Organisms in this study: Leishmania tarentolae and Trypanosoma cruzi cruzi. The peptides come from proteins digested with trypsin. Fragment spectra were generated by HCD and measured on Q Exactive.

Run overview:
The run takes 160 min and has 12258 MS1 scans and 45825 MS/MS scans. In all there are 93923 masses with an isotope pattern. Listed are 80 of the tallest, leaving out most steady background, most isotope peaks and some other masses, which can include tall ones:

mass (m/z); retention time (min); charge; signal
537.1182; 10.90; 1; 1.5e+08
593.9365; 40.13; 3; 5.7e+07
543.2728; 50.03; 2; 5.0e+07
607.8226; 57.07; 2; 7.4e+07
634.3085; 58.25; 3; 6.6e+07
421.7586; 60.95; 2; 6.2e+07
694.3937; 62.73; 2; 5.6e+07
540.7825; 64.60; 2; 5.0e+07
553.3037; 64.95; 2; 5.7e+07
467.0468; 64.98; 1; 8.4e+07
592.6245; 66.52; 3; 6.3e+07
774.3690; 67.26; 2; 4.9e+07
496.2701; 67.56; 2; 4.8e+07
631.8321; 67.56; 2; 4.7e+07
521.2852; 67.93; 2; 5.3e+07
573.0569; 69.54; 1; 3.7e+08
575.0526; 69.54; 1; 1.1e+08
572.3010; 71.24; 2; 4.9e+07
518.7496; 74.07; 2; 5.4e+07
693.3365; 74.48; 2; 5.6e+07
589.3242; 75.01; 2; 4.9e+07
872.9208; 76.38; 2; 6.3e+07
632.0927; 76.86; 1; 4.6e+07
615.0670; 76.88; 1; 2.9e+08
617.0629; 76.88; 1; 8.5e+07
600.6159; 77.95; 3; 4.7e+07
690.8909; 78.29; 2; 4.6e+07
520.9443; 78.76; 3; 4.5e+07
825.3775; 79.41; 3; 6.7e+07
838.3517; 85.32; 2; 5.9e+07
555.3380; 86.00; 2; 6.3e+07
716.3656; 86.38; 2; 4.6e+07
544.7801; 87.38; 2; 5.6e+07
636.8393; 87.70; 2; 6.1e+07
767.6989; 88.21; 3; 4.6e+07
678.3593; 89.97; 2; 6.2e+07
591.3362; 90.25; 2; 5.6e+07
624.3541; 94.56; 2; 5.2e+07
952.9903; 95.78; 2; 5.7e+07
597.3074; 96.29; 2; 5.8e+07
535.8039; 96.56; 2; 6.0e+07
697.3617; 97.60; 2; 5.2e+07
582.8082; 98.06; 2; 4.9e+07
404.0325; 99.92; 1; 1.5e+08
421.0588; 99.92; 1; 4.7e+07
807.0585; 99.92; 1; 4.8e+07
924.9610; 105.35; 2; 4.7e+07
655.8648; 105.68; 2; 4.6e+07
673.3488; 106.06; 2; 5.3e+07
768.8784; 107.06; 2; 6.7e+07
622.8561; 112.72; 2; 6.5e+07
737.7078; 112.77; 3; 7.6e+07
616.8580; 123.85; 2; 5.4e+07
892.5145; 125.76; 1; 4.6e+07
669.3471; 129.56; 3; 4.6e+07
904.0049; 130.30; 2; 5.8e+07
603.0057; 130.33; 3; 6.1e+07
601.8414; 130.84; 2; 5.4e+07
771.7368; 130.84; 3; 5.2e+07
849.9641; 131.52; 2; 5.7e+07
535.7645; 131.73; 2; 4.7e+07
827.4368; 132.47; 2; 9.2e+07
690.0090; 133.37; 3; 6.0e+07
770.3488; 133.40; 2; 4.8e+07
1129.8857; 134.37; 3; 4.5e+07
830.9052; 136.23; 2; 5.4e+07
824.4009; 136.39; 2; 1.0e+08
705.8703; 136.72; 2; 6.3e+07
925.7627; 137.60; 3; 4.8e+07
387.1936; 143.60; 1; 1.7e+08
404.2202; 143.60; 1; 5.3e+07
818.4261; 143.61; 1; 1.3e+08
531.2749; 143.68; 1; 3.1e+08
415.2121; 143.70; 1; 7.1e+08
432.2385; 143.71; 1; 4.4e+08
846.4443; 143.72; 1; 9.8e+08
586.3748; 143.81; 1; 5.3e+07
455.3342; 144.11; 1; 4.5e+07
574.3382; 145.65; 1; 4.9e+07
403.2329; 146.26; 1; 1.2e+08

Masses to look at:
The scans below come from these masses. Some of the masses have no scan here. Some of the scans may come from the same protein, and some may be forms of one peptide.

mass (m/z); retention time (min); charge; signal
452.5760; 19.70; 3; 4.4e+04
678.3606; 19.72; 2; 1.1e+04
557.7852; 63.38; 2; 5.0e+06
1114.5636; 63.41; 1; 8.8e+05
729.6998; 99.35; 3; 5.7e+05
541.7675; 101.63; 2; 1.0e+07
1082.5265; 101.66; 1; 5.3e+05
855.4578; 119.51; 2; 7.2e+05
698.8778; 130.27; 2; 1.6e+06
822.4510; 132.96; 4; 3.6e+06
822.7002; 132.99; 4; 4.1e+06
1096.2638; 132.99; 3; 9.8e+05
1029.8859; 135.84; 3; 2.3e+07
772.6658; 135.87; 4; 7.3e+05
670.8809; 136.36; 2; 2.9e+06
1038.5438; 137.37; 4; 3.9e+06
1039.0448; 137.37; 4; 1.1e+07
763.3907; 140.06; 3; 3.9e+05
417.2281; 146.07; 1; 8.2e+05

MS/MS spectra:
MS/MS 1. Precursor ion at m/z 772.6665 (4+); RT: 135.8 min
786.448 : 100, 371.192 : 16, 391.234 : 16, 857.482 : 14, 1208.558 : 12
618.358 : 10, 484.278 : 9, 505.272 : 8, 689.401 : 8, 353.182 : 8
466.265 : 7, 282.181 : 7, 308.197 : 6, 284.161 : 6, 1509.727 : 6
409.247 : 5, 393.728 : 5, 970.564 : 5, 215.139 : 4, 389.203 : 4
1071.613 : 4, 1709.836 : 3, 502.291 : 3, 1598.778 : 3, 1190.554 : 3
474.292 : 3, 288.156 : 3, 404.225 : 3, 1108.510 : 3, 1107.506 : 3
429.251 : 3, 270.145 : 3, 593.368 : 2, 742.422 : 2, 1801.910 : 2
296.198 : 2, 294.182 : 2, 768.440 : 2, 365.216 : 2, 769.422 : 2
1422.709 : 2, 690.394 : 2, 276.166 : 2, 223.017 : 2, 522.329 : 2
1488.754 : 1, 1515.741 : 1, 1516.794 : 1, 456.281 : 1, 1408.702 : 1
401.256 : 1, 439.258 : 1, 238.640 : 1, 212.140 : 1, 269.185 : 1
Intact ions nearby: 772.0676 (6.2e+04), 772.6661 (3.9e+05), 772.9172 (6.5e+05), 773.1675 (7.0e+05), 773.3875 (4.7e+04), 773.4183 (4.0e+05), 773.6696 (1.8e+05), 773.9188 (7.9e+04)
Best candidate: SISTLPALFYERDDTPPLTLAPALTQTR, 90%
Source protein: Uncharacterized protein (LtaPh_2710600, A0A640KKI3)
Peaks accounted for:
786.45	y7
371.19	b4-H2O
857.48	y8
618.36	y5
484.28	b5-H2O
505.27	y4
689.40	y6
282.18	int(LPA)
308.20	int(PPL)
409.25	int(TPPL)
393.73	y7 2+
970.56	y9
215.14	int(TL)
389.20	b4
1071.61	y10
1709.84	b15
502.29	b5
474.29	a5
288.16	b3
404.23	y3
429.25	y8 2+
270.15	b3-H2O
593.37	int(PPLTLA)
768.44	y7-H2O
769.42	y7-NH3
276.17	y2
522.33	int(PPLTL)

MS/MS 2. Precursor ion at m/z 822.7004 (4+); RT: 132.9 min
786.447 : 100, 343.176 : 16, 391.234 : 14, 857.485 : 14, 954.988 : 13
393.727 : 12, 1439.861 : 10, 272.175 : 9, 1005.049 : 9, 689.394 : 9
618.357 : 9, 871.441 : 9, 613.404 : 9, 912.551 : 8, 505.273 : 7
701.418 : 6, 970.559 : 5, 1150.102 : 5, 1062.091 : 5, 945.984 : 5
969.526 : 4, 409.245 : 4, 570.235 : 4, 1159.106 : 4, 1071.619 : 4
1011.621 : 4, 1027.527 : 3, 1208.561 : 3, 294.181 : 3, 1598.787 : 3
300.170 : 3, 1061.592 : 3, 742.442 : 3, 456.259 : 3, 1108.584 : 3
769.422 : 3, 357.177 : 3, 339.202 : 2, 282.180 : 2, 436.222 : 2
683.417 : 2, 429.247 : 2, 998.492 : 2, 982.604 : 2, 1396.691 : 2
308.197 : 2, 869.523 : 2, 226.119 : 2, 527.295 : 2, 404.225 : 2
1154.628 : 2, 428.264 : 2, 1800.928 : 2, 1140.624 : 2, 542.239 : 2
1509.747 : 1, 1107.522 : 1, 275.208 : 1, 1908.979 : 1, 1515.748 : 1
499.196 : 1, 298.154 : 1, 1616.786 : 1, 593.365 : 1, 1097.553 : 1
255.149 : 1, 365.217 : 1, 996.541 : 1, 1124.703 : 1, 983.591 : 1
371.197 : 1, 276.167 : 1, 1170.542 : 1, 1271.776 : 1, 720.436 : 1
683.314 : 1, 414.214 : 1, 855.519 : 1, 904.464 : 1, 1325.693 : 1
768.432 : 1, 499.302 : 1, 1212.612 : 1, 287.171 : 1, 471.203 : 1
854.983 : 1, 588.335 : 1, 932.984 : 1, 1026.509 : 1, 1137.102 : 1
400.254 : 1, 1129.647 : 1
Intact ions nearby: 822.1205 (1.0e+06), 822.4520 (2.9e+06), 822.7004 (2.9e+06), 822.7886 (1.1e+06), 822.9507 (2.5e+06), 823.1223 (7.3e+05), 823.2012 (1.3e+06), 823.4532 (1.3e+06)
Best candidate: AKSISTLPALFYERDDTPPLTLAPALTQTR selected as M+1, 99%
Source protein: Uncharacterized protein (LtaPh_2710600, A0A640KKI3)
Peaks accounted for:
786.45	y7
857.49	y8
954.99	b17 2+
393.73	y7 2+
689.39	y6
618.36	y5
505.27	y4
701.42	b7
970.56	y9
1150.10	b21-H2O 2+
945.98	b17-H2O 2+
409.25	int(TPPL)
1159.11	b21 2+
1071.62	y10
1108.58	b20 2+
769.42	y7-NH3
282.18	int(LPA)
429.25	y8 2+
308.20	int(PPL)
404.23	y3
1908.98	b17
593.37	int(PPLTLA)
276.17	y2
904.46	b16 2+
768.43	y7-H2O
287.17	b3
588.34	b6
400.25	b4

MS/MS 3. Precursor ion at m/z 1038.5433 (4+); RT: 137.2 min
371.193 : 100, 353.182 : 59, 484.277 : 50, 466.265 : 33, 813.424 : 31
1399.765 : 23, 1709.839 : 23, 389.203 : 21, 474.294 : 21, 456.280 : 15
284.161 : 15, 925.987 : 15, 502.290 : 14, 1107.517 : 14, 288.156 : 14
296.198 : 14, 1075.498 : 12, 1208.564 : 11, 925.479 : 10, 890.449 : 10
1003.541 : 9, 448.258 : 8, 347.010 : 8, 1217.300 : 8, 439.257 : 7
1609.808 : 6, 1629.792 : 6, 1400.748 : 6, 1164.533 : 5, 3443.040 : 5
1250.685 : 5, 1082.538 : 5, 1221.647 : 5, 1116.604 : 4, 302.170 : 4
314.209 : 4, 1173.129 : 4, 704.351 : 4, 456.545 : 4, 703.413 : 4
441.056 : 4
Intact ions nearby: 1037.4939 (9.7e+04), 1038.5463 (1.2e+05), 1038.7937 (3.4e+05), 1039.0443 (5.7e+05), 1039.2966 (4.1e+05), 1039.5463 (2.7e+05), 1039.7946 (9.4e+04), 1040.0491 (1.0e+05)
Against scan 1, the neutral mass is about 1063.51 Da heavier. Recurring here: scan 1's b3, b4, b5 and b15. Moved by the same mass, divided by the ion's charge: scan 1's y7 2+ to 925.48 (y17 2+ here).
Best candidate: SISTLPALFYERDDTPPLTLAPALTQTRGPDFFSAVSR, 60% / anything else, 40%
Source protein: Uncharacterized protein (LtaPh_2710600, A0A640KKI3), if the peptide is right
Peaks accounted for:
371.19	b4-H2O
484.28	b5-H2O
813.42	y7
1709.84	b15
389.20	b4
474.29	a5
284.16	int(IST-H2O)
925.99	y17 2+ 13C
502.29	b5
288.16	b3
925.48	y17 2+
1217.30	y33 3+
1082.54	y10
1221.65	y23 2+
302.17	int(IST)
1173.13	y22 2+

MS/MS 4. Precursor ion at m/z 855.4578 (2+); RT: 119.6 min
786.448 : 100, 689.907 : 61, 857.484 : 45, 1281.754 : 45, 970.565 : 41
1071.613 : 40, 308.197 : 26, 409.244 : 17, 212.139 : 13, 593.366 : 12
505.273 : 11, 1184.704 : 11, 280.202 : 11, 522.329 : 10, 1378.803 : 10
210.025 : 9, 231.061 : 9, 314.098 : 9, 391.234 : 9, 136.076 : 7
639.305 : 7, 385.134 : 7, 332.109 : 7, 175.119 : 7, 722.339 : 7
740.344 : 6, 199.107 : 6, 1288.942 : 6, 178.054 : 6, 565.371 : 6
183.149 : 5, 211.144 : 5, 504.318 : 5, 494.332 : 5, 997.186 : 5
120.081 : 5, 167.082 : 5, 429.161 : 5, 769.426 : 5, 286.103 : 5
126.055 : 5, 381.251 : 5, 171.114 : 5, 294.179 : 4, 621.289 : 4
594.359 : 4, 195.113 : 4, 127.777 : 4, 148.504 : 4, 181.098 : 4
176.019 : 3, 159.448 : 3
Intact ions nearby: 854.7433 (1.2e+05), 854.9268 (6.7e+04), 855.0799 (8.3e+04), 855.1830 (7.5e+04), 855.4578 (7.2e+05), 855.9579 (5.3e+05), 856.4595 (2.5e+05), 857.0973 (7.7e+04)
Compared with scan 1, the neutral mass is about 1377.74 Da lighter. Recurring here: scan 1's y4, y7, y8, y9 and y10.
Best candidate: DDTPPLTLAPALTQTR, 99%
Source protein: Uncharacterized protein (LtaPh_2710600, A0A640KKI3)
Peaks accounted for:
786.45	y7
689.91	y13 2+
857.48	y8
1281.75	y12
970.57	y9
1071.61	y10
308.20	int(PPL)
409.24	int(TPPL)
593.37	int(PPLTLA)
505.27	y4
1184.70	y11
522.33	int(PPLTL)
1378.80	y13
231.06	b2
314.10	b3-H2O
639.31	b6
332.11	b3
175.12	y1
722.34	b7-H2O
740.34	b7
199.11	int(TP)
183.15	int(PL-CO)
211.14	int(PL)
429.16	b4
769.43	y7-NH3
171.11	int(TP-CO)
621.29	b6-H2O
195.11	int(PP)
181.10	int(TP-H2O)

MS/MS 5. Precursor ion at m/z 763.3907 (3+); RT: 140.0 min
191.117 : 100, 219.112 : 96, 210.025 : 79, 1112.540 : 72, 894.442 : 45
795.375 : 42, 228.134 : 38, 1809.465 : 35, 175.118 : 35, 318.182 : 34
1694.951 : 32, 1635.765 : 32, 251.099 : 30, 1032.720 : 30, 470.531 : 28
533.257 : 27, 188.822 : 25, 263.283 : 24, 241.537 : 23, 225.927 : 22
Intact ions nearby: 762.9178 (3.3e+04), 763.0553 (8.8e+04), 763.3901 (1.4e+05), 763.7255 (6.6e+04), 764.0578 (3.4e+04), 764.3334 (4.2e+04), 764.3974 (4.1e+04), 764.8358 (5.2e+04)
Best candidate: AFVQLVDAMTVAFVEEQPHR selected as M+1, 90%
Source protein: Uncharacterized protein (LtaPh_2710600, A0A640KKI3)
Peaks accounted for:
191.12	a2
219.11	b2
1112.54	y9
894.44	y7
795.38	y6
228.13	int(VQ)
175.12	y1
318.18	b3

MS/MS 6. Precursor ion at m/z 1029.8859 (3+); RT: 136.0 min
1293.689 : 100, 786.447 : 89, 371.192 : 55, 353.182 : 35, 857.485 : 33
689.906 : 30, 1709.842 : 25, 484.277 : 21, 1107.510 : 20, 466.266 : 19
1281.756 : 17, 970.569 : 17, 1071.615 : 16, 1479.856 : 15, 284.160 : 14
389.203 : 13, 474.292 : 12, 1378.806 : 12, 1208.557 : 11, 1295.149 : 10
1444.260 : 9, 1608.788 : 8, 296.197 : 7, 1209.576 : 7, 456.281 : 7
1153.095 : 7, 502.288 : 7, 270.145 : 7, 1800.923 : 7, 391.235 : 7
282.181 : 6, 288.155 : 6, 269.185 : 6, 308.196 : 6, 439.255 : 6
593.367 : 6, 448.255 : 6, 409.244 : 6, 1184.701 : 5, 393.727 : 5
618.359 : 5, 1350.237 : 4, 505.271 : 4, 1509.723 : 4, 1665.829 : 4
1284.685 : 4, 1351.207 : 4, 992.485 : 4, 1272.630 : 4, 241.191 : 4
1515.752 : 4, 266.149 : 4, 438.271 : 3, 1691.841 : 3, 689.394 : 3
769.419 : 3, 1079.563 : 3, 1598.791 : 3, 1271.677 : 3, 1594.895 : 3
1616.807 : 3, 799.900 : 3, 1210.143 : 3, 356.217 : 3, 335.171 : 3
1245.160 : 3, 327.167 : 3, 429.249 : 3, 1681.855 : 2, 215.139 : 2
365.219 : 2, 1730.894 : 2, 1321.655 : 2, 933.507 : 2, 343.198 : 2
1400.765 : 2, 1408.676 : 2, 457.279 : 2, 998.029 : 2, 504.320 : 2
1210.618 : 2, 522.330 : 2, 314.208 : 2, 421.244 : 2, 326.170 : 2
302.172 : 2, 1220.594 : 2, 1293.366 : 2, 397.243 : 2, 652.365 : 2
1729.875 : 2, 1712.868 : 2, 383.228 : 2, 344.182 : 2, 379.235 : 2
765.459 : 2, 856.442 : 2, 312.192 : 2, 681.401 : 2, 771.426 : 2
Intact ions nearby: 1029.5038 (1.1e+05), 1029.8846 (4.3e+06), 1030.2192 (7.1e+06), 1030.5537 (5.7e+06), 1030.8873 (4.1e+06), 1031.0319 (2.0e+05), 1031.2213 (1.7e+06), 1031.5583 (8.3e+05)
The same neutral mass as scan 1, at another charge and at about the same time. The peaks in common include that scan's y5, y6, y7, y7 2+, y8, y8 2+, y9 and y10.
Best candidate: SISTLPALFYERDDTPPLTLAPALTQTR, 99%
Source protein: Uncharacterized protein (LtaPh_2710600, A0A640KKI3)
Peaks accounted for:
1293.69	y23 2+
786.45	y7
371.19	b4-H2O
857.49	y8
689.91	y13 2+
1709.84	b15
484.28	b5-H2O
1281.76	y12
970.57	y9
1071.62	y10
1479.86	y14
284.16	int(IST-H2O)
389.20	b4
474.29	a5
1378.81	y13
1444.26	y26 2+
1608.79	b14
1153.10	y20 2+
502.29	b5
270.15	b3-H2O
282.18	int(LPA)
288.16	b3
308.20	int(PPL)
593.37	int(PPLTLA)
409.24	int(TPPL)
1184.70	y11
393.73	y7 2+
618.36	y5
1350.24	y24 2+
505.27	y4
1284.69	y23-H2O 2+
1691.84	b15-H2O
689.39	y6
769.42	y7-NH3
1079.56	y19 2+
1594.90	y15
1245.16	y22 2+
429.25	y8 2+
1681.86	a15
215.14	int(TL)
933.51	y17 2+
343.20	int(LTQ)
998.03	y18 2+
522.33	int(PPLTL)
302.17	int(IST)
652.37	b7-H2O
383.23	int(TLPA)
312.19	int(TLP)

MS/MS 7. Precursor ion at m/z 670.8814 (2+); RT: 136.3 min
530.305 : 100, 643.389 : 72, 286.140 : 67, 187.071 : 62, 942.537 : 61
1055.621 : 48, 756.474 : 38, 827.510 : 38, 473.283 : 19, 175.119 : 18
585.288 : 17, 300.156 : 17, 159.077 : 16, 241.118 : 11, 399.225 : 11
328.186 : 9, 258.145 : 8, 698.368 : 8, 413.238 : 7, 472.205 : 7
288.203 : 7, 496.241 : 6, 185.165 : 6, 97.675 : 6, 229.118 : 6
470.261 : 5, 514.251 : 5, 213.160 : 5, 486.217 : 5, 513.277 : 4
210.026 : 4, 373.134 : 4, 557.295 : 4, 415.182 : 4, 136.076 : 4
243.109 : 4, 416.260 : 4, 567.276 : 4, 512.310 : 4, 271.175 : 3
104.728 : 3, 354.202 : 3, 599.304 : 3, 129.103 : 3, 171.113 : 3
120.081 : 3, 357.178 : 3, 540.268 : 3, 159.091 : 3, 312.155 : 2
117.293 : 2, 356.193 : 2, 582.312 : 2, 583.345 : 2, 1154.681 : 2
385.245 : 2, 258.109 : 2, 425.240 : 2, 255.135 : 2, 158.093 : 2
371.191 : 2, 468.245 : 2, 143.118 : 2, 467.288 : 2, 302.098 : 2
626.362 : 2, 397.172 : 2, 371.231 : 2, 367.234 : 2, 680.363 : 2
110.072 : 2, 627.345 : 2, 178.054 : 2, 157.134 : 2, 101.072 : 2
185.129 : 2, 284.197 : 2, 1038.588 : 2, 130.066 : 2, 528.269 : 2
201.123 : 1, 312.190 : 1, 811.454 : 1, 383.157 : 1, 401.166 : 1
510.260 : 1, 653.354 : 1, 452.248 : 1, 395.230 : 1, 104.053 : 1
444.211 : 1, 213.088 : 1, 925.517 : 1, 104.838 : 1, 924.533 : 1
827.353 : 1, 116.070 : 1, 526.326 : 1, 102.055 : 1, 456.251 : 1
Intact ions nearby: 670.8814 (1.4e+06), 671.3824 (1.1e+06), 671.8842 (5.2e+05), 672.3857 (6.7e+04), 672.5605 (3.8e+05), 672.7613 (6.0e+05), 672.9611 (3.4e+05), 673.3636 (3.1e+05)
Best candidate: DAVLDALLGGQIR, 99%
Source protein: Uncharacterized protein (LtaPh_2710600, A0A640KKI3)
Peaks accounted for:
530.31	y5
643.39	y6
286.14	b3
187.07	b2
942.54	y9
1055.62	y10
756.47	y7
827.51	y8
473.28	y4
175.12	y1
585.29	b6
300.16	int(LDA)
159.08	a2
399.23	b4
328.19	int(VLD)
258.15	a3
698.37	b7
413.24	int(LDAL)
288.20	y2
496.24	b5-H2O
185.17	int(VL-CO)
229.12	int(LD)
514.25	b5
213.16	int(VL)
513.28	y5-NH3
557.30	a6
243.11	int(GGQ)
416.26	y3
567.28	b6-H2O
271.18	y2-NH3
171.11	int(AV)
356.19	int(LGGQ)
1154.68	y11
158.09	y1-NH3
143.12	int(AV-CO)
626.36	y6-NH3
371.23	a4
680.36	b7-H2O
157.13	int(AL-CO)
101.07	imm Q
185.13	int(AL)
284.20	int(AVL)
1038.59	y10-NH3
201.12	int(LD-CO)
811.45	b8
924.53	y9-H2O

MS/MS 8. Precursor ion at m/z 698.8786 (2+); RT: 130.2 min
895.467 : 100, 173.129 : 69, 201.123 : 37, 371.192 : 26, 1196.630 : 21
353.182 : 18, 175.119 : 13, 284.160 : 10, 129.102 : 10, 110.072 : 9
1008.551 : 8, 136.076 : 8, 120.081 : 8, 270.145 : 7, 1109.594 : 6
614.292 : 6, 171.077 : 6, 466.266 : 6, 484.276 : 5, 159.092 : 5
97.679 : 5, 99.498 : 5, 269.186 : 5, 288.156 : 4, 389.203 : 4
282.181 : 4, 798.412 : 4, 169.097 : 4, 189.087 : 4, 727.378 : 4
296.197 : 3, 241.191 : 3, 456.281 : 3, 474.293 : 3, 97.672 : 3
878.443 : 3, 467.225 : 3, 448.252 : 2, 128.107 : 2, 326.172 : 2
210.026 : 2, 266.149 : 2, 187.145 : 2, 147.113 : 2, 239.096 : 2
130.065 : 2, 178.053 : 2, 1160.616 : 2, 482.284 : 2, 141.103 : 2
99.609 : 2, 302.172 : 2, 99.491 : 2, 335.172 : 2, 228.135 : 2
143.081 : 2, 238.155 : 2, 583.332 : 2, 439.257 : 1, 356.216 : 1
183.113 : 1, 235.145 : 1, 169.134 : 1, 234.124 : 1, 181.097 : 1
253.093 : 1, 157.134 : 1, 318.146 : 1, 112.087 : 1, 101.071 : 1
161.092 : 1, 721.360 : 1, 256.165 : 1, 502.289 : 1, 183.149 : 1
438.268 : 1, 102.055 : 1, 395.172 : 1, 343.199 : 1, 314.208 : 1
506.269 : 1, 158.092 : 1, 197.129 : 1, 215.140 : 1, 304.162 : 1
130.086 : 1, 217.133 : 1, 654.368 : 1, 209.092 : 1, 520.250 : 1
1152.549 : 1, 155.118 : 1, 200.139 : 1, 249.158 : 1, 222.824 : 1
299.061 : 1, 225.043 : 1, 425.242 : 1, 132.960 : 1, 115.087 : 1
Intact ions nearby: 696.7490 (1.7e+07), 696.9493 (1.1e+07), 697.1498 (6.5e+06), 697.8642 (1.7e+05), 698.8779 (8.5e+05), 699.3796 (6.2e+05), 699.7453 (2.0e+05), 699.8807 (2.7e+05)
Against scan 6, the neutral mass is about 1690.89 Da lighter. The peaks in common include that scan's b3, b4 and b5.
Best candidate: SISTLPALFYER, 99%
Source protein: Uncharacterized protein (LtaPh_2710600, A0A640KKI3)
Peaks accounted for:
895.47	y7
173.13	a2
201.12	b2
371.19	b4-H2O
1196.63	y10
175.12	y1
284.16	int(IST-H2O)
1008.55	y8
136.08	imm Y
120.08	imm F
270.15	b3-H2O
1109.59	y9
614.29	y4
171.08	int(ST-H2O)
484.28	b5-H2O
288.16	b3
389.20	b4
282.18	int(LPA)
798.41	y6
169.10	int(PA)
189.09	int(ST)
727.38	y5
474.29	a5
878.44	y7-NH3
467.23	y3
187.15	int(TL-CO)
141.10	int(PA-CO)
302.17	int(IST)
183.11	b2-H2O
112.09	imm R-NH3
161.09	int(ST-CO)
721.36	int(PALFYE)
502.29	b5
102.06	imm E
158.09	y1-NH3
197.13	int(TL-H2O)
215.14	int(TL)
304.16	y2

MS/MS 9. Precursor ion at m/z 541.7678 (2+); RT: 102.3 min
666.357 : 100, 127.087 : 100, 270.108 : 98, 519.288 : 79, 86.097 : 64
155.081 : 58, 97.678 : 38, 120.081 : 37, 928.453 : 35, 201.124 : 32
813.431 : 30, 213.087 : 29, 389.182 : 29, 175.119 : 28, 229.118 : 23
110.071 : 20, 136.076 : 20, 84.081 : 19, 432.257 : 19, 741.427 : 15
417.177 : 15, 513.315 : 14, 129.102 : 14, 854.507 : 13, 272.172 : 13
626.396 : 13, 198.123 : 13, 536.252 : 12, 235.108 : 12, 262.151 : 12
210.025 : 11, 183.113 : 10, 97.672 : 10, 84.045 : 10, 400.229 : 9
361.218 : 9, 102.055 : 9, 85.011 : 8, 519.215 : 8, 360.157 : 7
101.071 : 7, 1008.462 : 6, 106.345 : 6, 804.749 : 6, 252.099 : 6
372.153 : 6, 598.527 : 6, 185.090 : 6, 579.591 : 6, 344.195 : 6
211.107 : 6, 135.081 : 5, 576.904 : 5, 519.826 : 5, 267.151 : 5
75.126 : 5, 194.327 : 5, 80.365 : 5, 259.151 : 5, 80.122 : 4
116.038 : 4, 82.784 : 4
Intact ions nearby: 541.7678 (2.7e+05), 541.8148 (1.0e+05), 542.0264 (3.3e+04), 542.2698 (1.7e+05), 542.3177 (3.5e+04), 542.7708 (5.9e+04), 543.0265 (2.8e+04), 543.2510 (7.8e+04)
Best candidate: GPDFFSAVSR, 99%
Source protein: Uncharacterized protein (LtaPh_2710600, A0A640KKI3)
Peaks accounted for:
666.36	y6
127.09	a2
270.11	b3
519.29	y5
155.08	b2
120.08	imm F
928.45	y8
813.43	y7
213.09	int(PD)
389.18	a4
175.12	y1
432.26	y4
417.18	b4
235.11	int(FS)
262.15	y2
361.22	y3
360.16	int(PDF)
252.10	b3-H2O
185.09	int(PD-CO)
344.20	y3-NH3

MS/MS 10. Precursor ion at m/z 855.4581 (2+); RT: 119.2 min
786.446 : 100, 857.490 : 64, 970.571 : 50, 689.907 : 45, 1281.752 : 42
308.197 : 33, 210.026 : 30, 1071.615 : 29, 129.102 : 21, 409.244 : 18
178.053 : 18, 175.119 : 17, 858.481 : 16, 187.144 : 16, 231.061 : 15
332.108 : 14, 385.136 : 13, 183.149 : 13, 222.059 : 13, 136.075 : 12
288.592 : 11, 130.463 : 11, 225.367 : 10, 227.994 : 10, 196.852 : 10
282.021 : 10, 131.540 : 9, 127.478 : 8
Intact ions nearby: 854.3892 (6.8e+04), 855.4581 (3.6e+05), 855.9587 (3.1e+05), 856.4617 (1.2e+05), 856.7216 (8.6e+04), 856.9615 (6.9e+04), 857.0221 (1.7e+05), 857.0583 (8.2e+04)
Same precursor as scan 4 and at about the same time. Shared peaks include that scan's b3, y1, y7, y8, y9, y10, y12 and y13 2+.
Best candidate: DDTPPLTLAPALTQTR, 99%
Source protein: Uncharacterized protein (LtaPh_2710600, A0A640KKI3)
Peaks accounted for:
786.45	y7
857.49	y8
970.57	y9
689.91	y13 2+
1281.75	y12
308.20	int(PPL)
1071.62	y10
409.24	int(TPPL)
175.12	y1
231.06	b2
332.11	b3

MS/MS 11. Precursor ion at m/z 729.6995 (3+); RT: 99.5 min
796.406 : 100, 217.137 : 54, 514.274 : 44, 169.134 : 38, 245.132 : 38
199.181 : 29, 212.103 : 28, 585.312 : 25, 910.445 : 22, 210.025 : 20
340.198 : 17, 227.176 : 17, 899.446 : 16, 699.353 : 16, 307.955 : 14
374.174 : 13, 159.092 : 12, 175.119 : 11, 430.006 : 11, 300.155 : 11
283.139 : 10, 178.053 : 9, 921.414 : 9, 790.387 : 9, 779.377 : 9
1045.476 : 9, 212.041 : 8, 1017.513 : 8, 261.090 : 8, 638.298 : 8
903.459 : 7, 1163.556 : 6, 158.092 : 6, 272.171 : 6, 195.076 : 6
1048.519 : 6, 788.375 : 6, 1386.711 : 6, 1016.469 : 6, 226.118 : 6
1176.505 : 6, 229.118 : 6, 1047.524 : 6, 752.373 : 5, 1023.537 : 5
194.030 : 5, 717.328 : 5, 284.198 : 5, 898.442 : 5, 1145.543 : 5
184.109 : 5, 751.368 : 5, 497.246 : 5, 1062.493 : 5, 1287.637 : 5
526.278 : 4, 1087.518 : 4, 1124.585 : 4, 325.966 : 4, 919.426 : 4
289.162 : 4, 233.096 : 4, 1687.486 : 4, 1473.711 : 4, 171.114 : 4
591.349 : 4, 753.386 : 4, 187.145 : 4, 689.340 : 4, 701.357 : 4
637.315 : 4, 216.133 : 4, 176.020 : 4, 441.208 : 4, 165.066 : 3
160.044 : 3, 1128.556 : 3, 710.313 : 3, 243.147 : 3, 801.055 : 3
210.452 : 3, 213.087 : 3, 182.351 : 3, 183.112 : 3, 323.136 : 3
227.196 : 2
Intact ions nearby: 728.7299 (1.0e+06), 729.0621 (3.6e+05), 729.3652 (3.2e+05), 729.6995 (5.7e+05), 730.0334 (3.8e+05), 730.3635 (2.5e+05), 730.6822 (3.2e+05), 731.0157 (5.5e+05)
Best candidate: IMEPNKWYTLNPNAPQNR selected as M+1, 99%
Source protein: Uncharacterized protein (LtaPh_2710600, A0A640KKI3)
Peaks accounted for:
796.41	y7
217.14	a2
514.27	y4
245.13	b2
212.10	int(PN)
585.31	y5
910.45	y8
340.20	int(PNK)
899.45	b7
699.35	y6
374.17	b3
159.09	imm W
175.12	y1
283.14	int(PNA)
790.39	int(PNKWYT)
779.38	y7-NH3
1045.48	b8-NH3
261.09	int(ME)
1163.56	b9
158.09	y1-NH3
226.12	int(PQ)
1023.54	y9
898.44	y15-NH3 2+
1145.54	b9-H2O
184.11	int(PN-CO)
497.25	y4-NH3
1287.64	y11
526.28	int(PNKW)
1124.59	y10
289.16	y2
233.10	int(ME-CO)
1473.71	y12
689.34	int(PNKWY)
243.15	int(NK)

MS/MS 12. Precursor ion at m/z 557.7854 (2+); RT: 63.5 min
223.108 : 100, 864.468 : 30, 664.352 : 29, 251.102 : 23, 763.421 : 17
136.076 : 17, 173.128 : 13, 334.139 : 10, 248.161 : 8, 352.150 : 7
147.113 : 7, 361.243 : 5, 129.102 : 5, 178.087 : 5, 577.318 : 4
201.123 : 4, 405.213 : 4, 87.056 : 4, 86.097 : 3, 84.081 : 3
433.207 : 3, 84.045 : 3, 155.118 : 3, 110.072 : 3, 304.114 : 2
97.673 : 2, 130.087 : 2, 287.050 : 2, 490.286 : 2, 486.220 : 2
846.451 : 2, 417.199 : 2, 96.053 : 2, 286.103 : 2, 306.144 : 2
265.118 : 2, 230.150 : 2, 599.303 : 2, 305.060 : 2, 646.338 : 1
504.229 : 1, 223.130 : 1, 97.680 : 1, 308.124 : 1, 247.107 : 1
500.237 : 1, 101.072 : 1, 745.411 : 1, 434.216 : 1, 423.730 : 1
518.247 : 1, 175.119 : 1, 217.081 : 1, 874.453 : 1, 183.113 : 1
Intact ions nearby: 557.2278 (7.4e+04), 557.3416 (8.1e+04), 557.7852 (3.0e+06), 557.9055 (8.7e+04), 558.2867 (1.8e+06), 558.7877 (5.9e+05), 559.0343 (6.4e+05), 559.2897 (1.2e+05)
Best candidate: SYTVSSELTK, 99%
Source protein: Uncharacterized protein (LtaPh_2710600, A0A640KKI3)
Peaks accounted for:
223.11	a2
864.47	y8
664.35	y6
251.10	b2
763.42	y7
136.08	imm Y
173.13	int(TV-CO)
334.14	b3-H2O
248.16	y2
352.15	b3
147.11	y1
361.24	y3
129.10	y1-H2O
577.32	y5
201.12	int(TV)
86.10	imm L/I
84.08	imm K-NH3
433.21	b4-H2O
84.05	imm E-H2O
304.11	int(SSE)
130.09	y1-NH3
490.29	y4
846.45	y8-H2O
417.20	int(SSEL)
286.10	int(SSE-H2O)
265.12	int(YT)
230.15	y2-H2O
646.34	y6-H2O
247.11	int(YT-H2O)
745.41	y7-H2O
423.73	y8-H2O 2+
217.08	int(SE)
183.11	int(TV-H2O)

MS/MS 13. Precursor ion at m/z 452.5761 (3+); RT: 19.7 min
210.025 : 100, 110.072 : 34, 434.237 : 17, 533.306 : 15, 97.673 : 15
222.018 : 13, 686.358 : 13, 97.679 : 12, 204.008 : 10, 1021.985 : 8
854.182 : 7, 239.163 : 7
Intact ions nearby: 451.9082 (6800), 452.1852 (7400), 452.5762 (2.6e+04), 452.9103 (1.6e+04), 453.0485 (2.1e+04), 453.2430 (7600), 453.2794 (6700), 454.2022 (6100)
Best candidate: GVNRTSAHVTTGR, 90%
Source protein: Uncharacterized protein (LtaPh_2710600, A0A640KKI3)
Peaks accounted for:
110.07	imm H
434.24	y4
533.31	y5
686.36	b7

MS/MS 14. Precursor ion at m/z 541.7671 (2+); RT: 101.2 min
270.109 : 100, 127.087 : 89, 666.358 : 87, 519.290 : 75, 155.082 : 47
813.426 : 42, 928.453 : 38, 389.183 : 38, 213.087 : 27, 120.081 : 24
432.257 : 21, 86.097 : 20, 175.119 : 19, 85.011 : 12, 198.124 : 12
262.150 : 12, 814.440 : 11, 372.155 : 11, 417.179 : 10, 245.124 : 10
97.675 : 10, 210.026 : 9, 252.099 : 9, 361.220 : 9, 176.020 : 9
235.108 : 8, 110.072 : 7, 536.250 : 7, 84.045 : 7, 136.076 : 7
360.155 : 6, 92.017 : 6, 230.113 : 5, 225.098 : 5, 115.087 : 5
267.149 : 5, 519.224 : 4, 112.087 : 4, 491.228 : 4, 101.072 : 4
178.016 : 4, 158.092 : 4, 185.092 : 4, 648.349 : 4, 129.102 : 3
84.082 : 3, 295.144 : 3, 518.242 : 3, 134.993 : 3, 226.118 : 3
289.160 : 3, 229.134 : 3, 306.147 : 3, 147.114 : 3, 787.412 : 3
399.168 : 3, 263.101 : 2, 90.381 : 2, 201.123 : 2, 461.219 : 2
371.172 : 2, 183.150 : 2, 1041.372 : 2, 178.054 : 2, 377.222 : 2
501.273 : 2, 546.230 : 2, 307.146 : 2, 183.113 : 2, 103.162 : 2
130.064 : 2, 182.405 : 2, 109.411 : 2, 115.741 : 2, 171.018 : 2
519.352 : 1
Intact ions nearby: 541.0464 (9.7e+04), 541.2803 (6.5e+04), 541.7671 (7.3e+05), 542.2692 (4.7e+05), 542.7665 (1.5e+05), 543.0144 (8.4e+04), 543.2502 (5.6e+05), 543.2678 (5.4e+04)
The same precursor as scan 9. Recurring here: scan 9's y1, y2, y3, y4, y5, y6, y7 and y8.
Best candidate: GPDFFSAVSR, 99%
Source protein: Uncharacterized protein (LtaPh_2710600, A0A640KKI3)
Peaks accounted for:
270.11	b3
127.09	a2
666.36	y6
519.29	y5
155.08	b2
813.43	y7
928.45	y8
389.18	a4
213.09	int(PD)
120.08	imm F
432.26	y4
175.12	y1
262.15	y2
417.18	b4
245.12	y2-NH3
252.10	b3-H2O
361.22	y3
235.11	int(FS)
360.16	int(PDF)
267.15	int(FF-CO)
112.09	imm R-NH3
158.09	y1-NH3
185.09	int(PD-CO)
648.35	y6-H2O
295.14	int(FF)
306.15	int(FSA)
399.17	b4-H2O
263.10	int(DF)
501.27	y5-H2O
546.23	b5-H2O

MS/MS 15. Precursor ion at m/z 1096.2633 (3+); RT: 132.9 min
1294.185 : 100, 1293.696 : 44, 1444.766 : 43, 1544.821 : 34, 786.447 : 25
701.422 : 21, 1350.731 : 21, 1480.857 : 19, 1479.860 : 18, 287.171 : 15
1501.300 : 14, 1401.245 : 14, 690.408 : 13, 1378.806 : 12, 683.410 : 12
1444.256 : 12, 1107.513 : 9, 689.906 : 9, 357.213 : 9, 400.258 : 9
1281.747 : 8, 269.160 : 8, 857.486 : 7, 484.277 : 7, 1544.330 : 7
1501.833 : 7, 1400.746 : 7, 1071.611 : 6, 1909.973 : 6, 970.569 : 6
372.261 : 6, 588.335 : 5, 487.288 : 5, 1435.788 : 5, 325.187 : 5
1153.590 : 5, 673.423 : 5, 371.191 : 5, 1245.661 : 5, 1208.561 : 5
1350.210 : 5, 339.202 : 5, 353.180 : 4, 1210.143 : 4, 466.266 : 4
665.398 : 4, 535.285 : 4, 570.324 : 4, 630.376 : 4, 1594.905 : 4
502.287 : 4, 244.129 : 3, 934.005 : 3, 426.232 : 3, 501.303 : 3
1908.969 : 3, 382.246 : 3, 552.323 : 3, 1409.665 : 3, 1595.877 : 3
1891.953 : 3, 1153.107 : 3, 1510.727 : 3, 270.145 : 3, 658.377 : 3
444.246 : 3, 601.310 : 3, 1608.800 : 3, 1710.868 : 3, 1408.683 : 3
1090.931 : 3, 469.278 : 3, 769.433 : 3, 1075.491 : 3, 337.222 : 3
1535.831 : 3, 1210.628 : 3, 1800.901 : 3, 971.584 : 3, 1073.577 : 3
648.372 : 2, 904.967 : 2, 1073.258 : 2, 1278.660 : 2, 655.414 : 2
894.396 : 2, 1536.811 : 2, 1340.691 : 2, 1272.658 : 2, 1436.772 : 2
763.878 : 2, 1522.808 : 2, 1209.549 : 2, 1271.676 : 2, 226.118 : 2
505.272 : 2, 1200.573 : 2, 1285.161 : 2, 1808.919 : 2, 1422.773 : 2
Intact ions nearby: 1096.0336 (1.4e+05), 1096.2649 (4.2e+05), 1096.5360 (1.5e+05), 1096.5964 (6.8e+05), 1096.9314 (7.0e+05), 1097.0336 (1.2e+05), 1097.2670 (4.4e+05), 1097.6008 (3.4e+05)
Compared with scan 1, this peptide measures about 199.13 Da heavier. The peaks in common include that scan's y4, y7, y8, y9 and y10. Shifted by that mass: that scan's b3 to 487.29 (b5 here), b4 to 588.34 (b6 here), b5 to 701.42 (b7 here), b15 to 1908.97 (b17 here).
Best candidate: AKSISTLPALFYERDDTPPLTLAPALTQTR, 99%
Source protein: Uncharacterized protein (LtaPh_2710600, A0A640KKI3)
Peaks accounted for:
1293.70	y23 2+
786.45	y7
701.42	b7
1480.86	y14 13C
1479.86	y14
287.17	b3
1401.25	y25 2+ 13C
690.41	y13 2+ 13C
1378.81	y13
683.41	b7-H2O
1444.26	y26 2+
689.91	y13 2+
400.26	b4
1281.75	y12
269.16	b3-H2O
857.49	y8
1544.33	y28 2+
1400.75	y25 2+
1071.61	y10
1909.97	b17 13C
970.57	y9
372.26	a4
588.34	b6
487.29	b5
673.42	a7
1350.21	y24 2+
570.32	b6-H2O
1594.91	y15
1908.97	b17
382.25	b4-H2O
1891.95	b17-NH3
1153.11	y20 2+
270.15	b3-NH3
444.25	int(LTQT)
469.28	b5-H2O
769.43	y7-NH3
1535.83	y28-NH3 2+
505.27	y4
1285.16	y23-NH3 2+

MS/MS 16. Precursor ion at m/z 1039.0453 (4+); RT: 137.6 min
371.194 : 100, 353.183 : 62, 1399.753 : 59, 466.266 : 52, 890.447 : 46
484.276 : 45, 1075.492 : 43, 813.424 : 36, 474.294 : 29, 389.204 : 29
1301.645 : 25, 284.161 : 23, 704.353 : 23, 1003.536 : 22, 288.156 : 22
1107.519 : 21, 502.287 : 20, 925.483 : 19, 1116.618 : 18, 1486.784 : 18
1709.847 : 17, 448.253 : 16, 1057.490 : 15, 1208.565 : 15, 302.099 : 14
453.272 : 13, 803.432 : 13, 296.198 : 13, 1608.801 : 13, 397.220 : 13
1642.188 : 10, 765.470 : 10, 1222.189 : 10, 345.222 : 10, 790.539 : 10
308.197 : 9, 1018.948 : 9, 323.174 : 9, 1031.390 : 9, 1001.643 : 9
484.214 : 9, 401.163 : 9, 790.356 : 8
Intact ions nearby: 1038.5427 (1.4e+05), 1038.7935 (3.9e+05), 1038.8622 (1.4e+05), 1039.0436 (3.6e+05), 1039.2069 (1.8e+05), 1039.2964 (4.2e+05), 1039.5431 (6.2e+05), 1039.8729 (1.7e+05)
Best candidate: SISTLPALFYERDDTPPLTLAPALTQTRGPDFFSAVSR selected as M+2, 60% / anything else, 40%
Source protein: Uncharacterized protein (LtaPh_2710600, A0A640KKI3), if the peptide is right
Peaks accounted for:
371.19	b4-H2O
484.28	b5-H2O
813.42	y7
474.29	a5
389.20	b4
288.16	b3
502.29	b5
925.48	y17 2+
1709.85	b15
1608.80	b14
308.20	int(PPL)

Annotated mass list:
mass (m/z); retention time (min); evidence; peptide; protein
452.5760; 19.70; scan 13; GVNRTSAHVTTGR; Uncharacterized protein (A0A640KKI3)
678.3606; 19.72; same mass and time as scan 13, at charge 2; GVNRTSAHVTTGR; Uncharacterized protein (A0A640KKI3)
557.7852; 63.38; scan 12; SYTVSSELTK; Uncharacterized protein (A0A640KKI3)
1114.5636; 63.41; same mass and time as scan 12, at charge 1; SYTVSSELTK; Uncharacterized protein (A0A640KKI3)
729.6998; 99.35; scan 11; IMEPNKWYTLNPNAPQNR selected as M+1; Uncharacterized protein (A0A640KKI3)
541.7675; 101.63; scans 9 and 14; GPDFFSAVSR; Uncharacterized protein (A0A640KKI3)
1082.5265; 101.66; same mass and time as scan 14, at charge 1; GPDFFSAVSR; Uncharacterized protein (A0A640KKI3)
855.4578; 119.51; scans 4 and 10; DDTPPLTLAPALTQTR; Uncharacterized protein (A0A640KKI3)
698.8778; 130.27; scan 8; SISTLPALFYER; Uncharacterized protein (A0A640KKI3)
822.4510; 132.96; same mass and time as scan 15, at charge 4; AKSISTLPALFYERDDTPPLTLAPALTQTR; Uncharacterized protein (A0A640KKI3)
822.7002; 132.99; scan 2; AKSISTLPALFYERDDTPPLTLAPALTQTR selected as M+1; Uncharacterized protein (A0A640KKI3)
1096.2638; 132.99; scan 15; AKSISTLPALFYERDDTPPLTLAPALTQTR; Uncharacterized protein (A0A640KKI3)
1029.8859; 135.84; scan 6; SISTLPALFYERDDTPPLTLAPALTQTR; Uncharacterized protein (A0A640KKI3)
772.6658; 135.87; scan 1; SISTLPALFYERDDTPPLTLAPALTQTR; Uncharacterized protein (A0A640KKI3)
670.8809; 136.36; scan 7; DAVLDALLGGQIR; Uncharacterized protein (A0A640KKI3)
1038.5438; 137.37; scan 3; SISTLPALFYERDDTPPLTLAPALTQTRGPDFFSAVSR (uncertain); Uncharacterized protein (A0A640KKI3), if the peptide is right
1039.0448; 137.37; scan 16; SISTLPALFYERDDTPPLTLAPALTQTRGPDFFSAVSR selected as M+2 (uncertain); Uncharacterized protein (A0A640KKI3), if the peptide is right
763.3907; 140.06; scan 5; AFVQLVDAMTVAFVEEQPHR selected as M+1; Uncharacterized protein (A0A640KKI3)
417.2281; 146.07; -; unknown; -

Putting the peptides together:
- Scans 1, 2, 4, 5, 6, 7, 8, 9, 10, 11, 12, 13, 14 and 15: 10 peptides of Uncharacterized protein (LtaPh_2710600, A0A640KKI3). These scans cover residues 346-375, 395-412, 420-432, 546-558 and 563-602 of its 996 residues. Scans 3 and 16 may belong here too.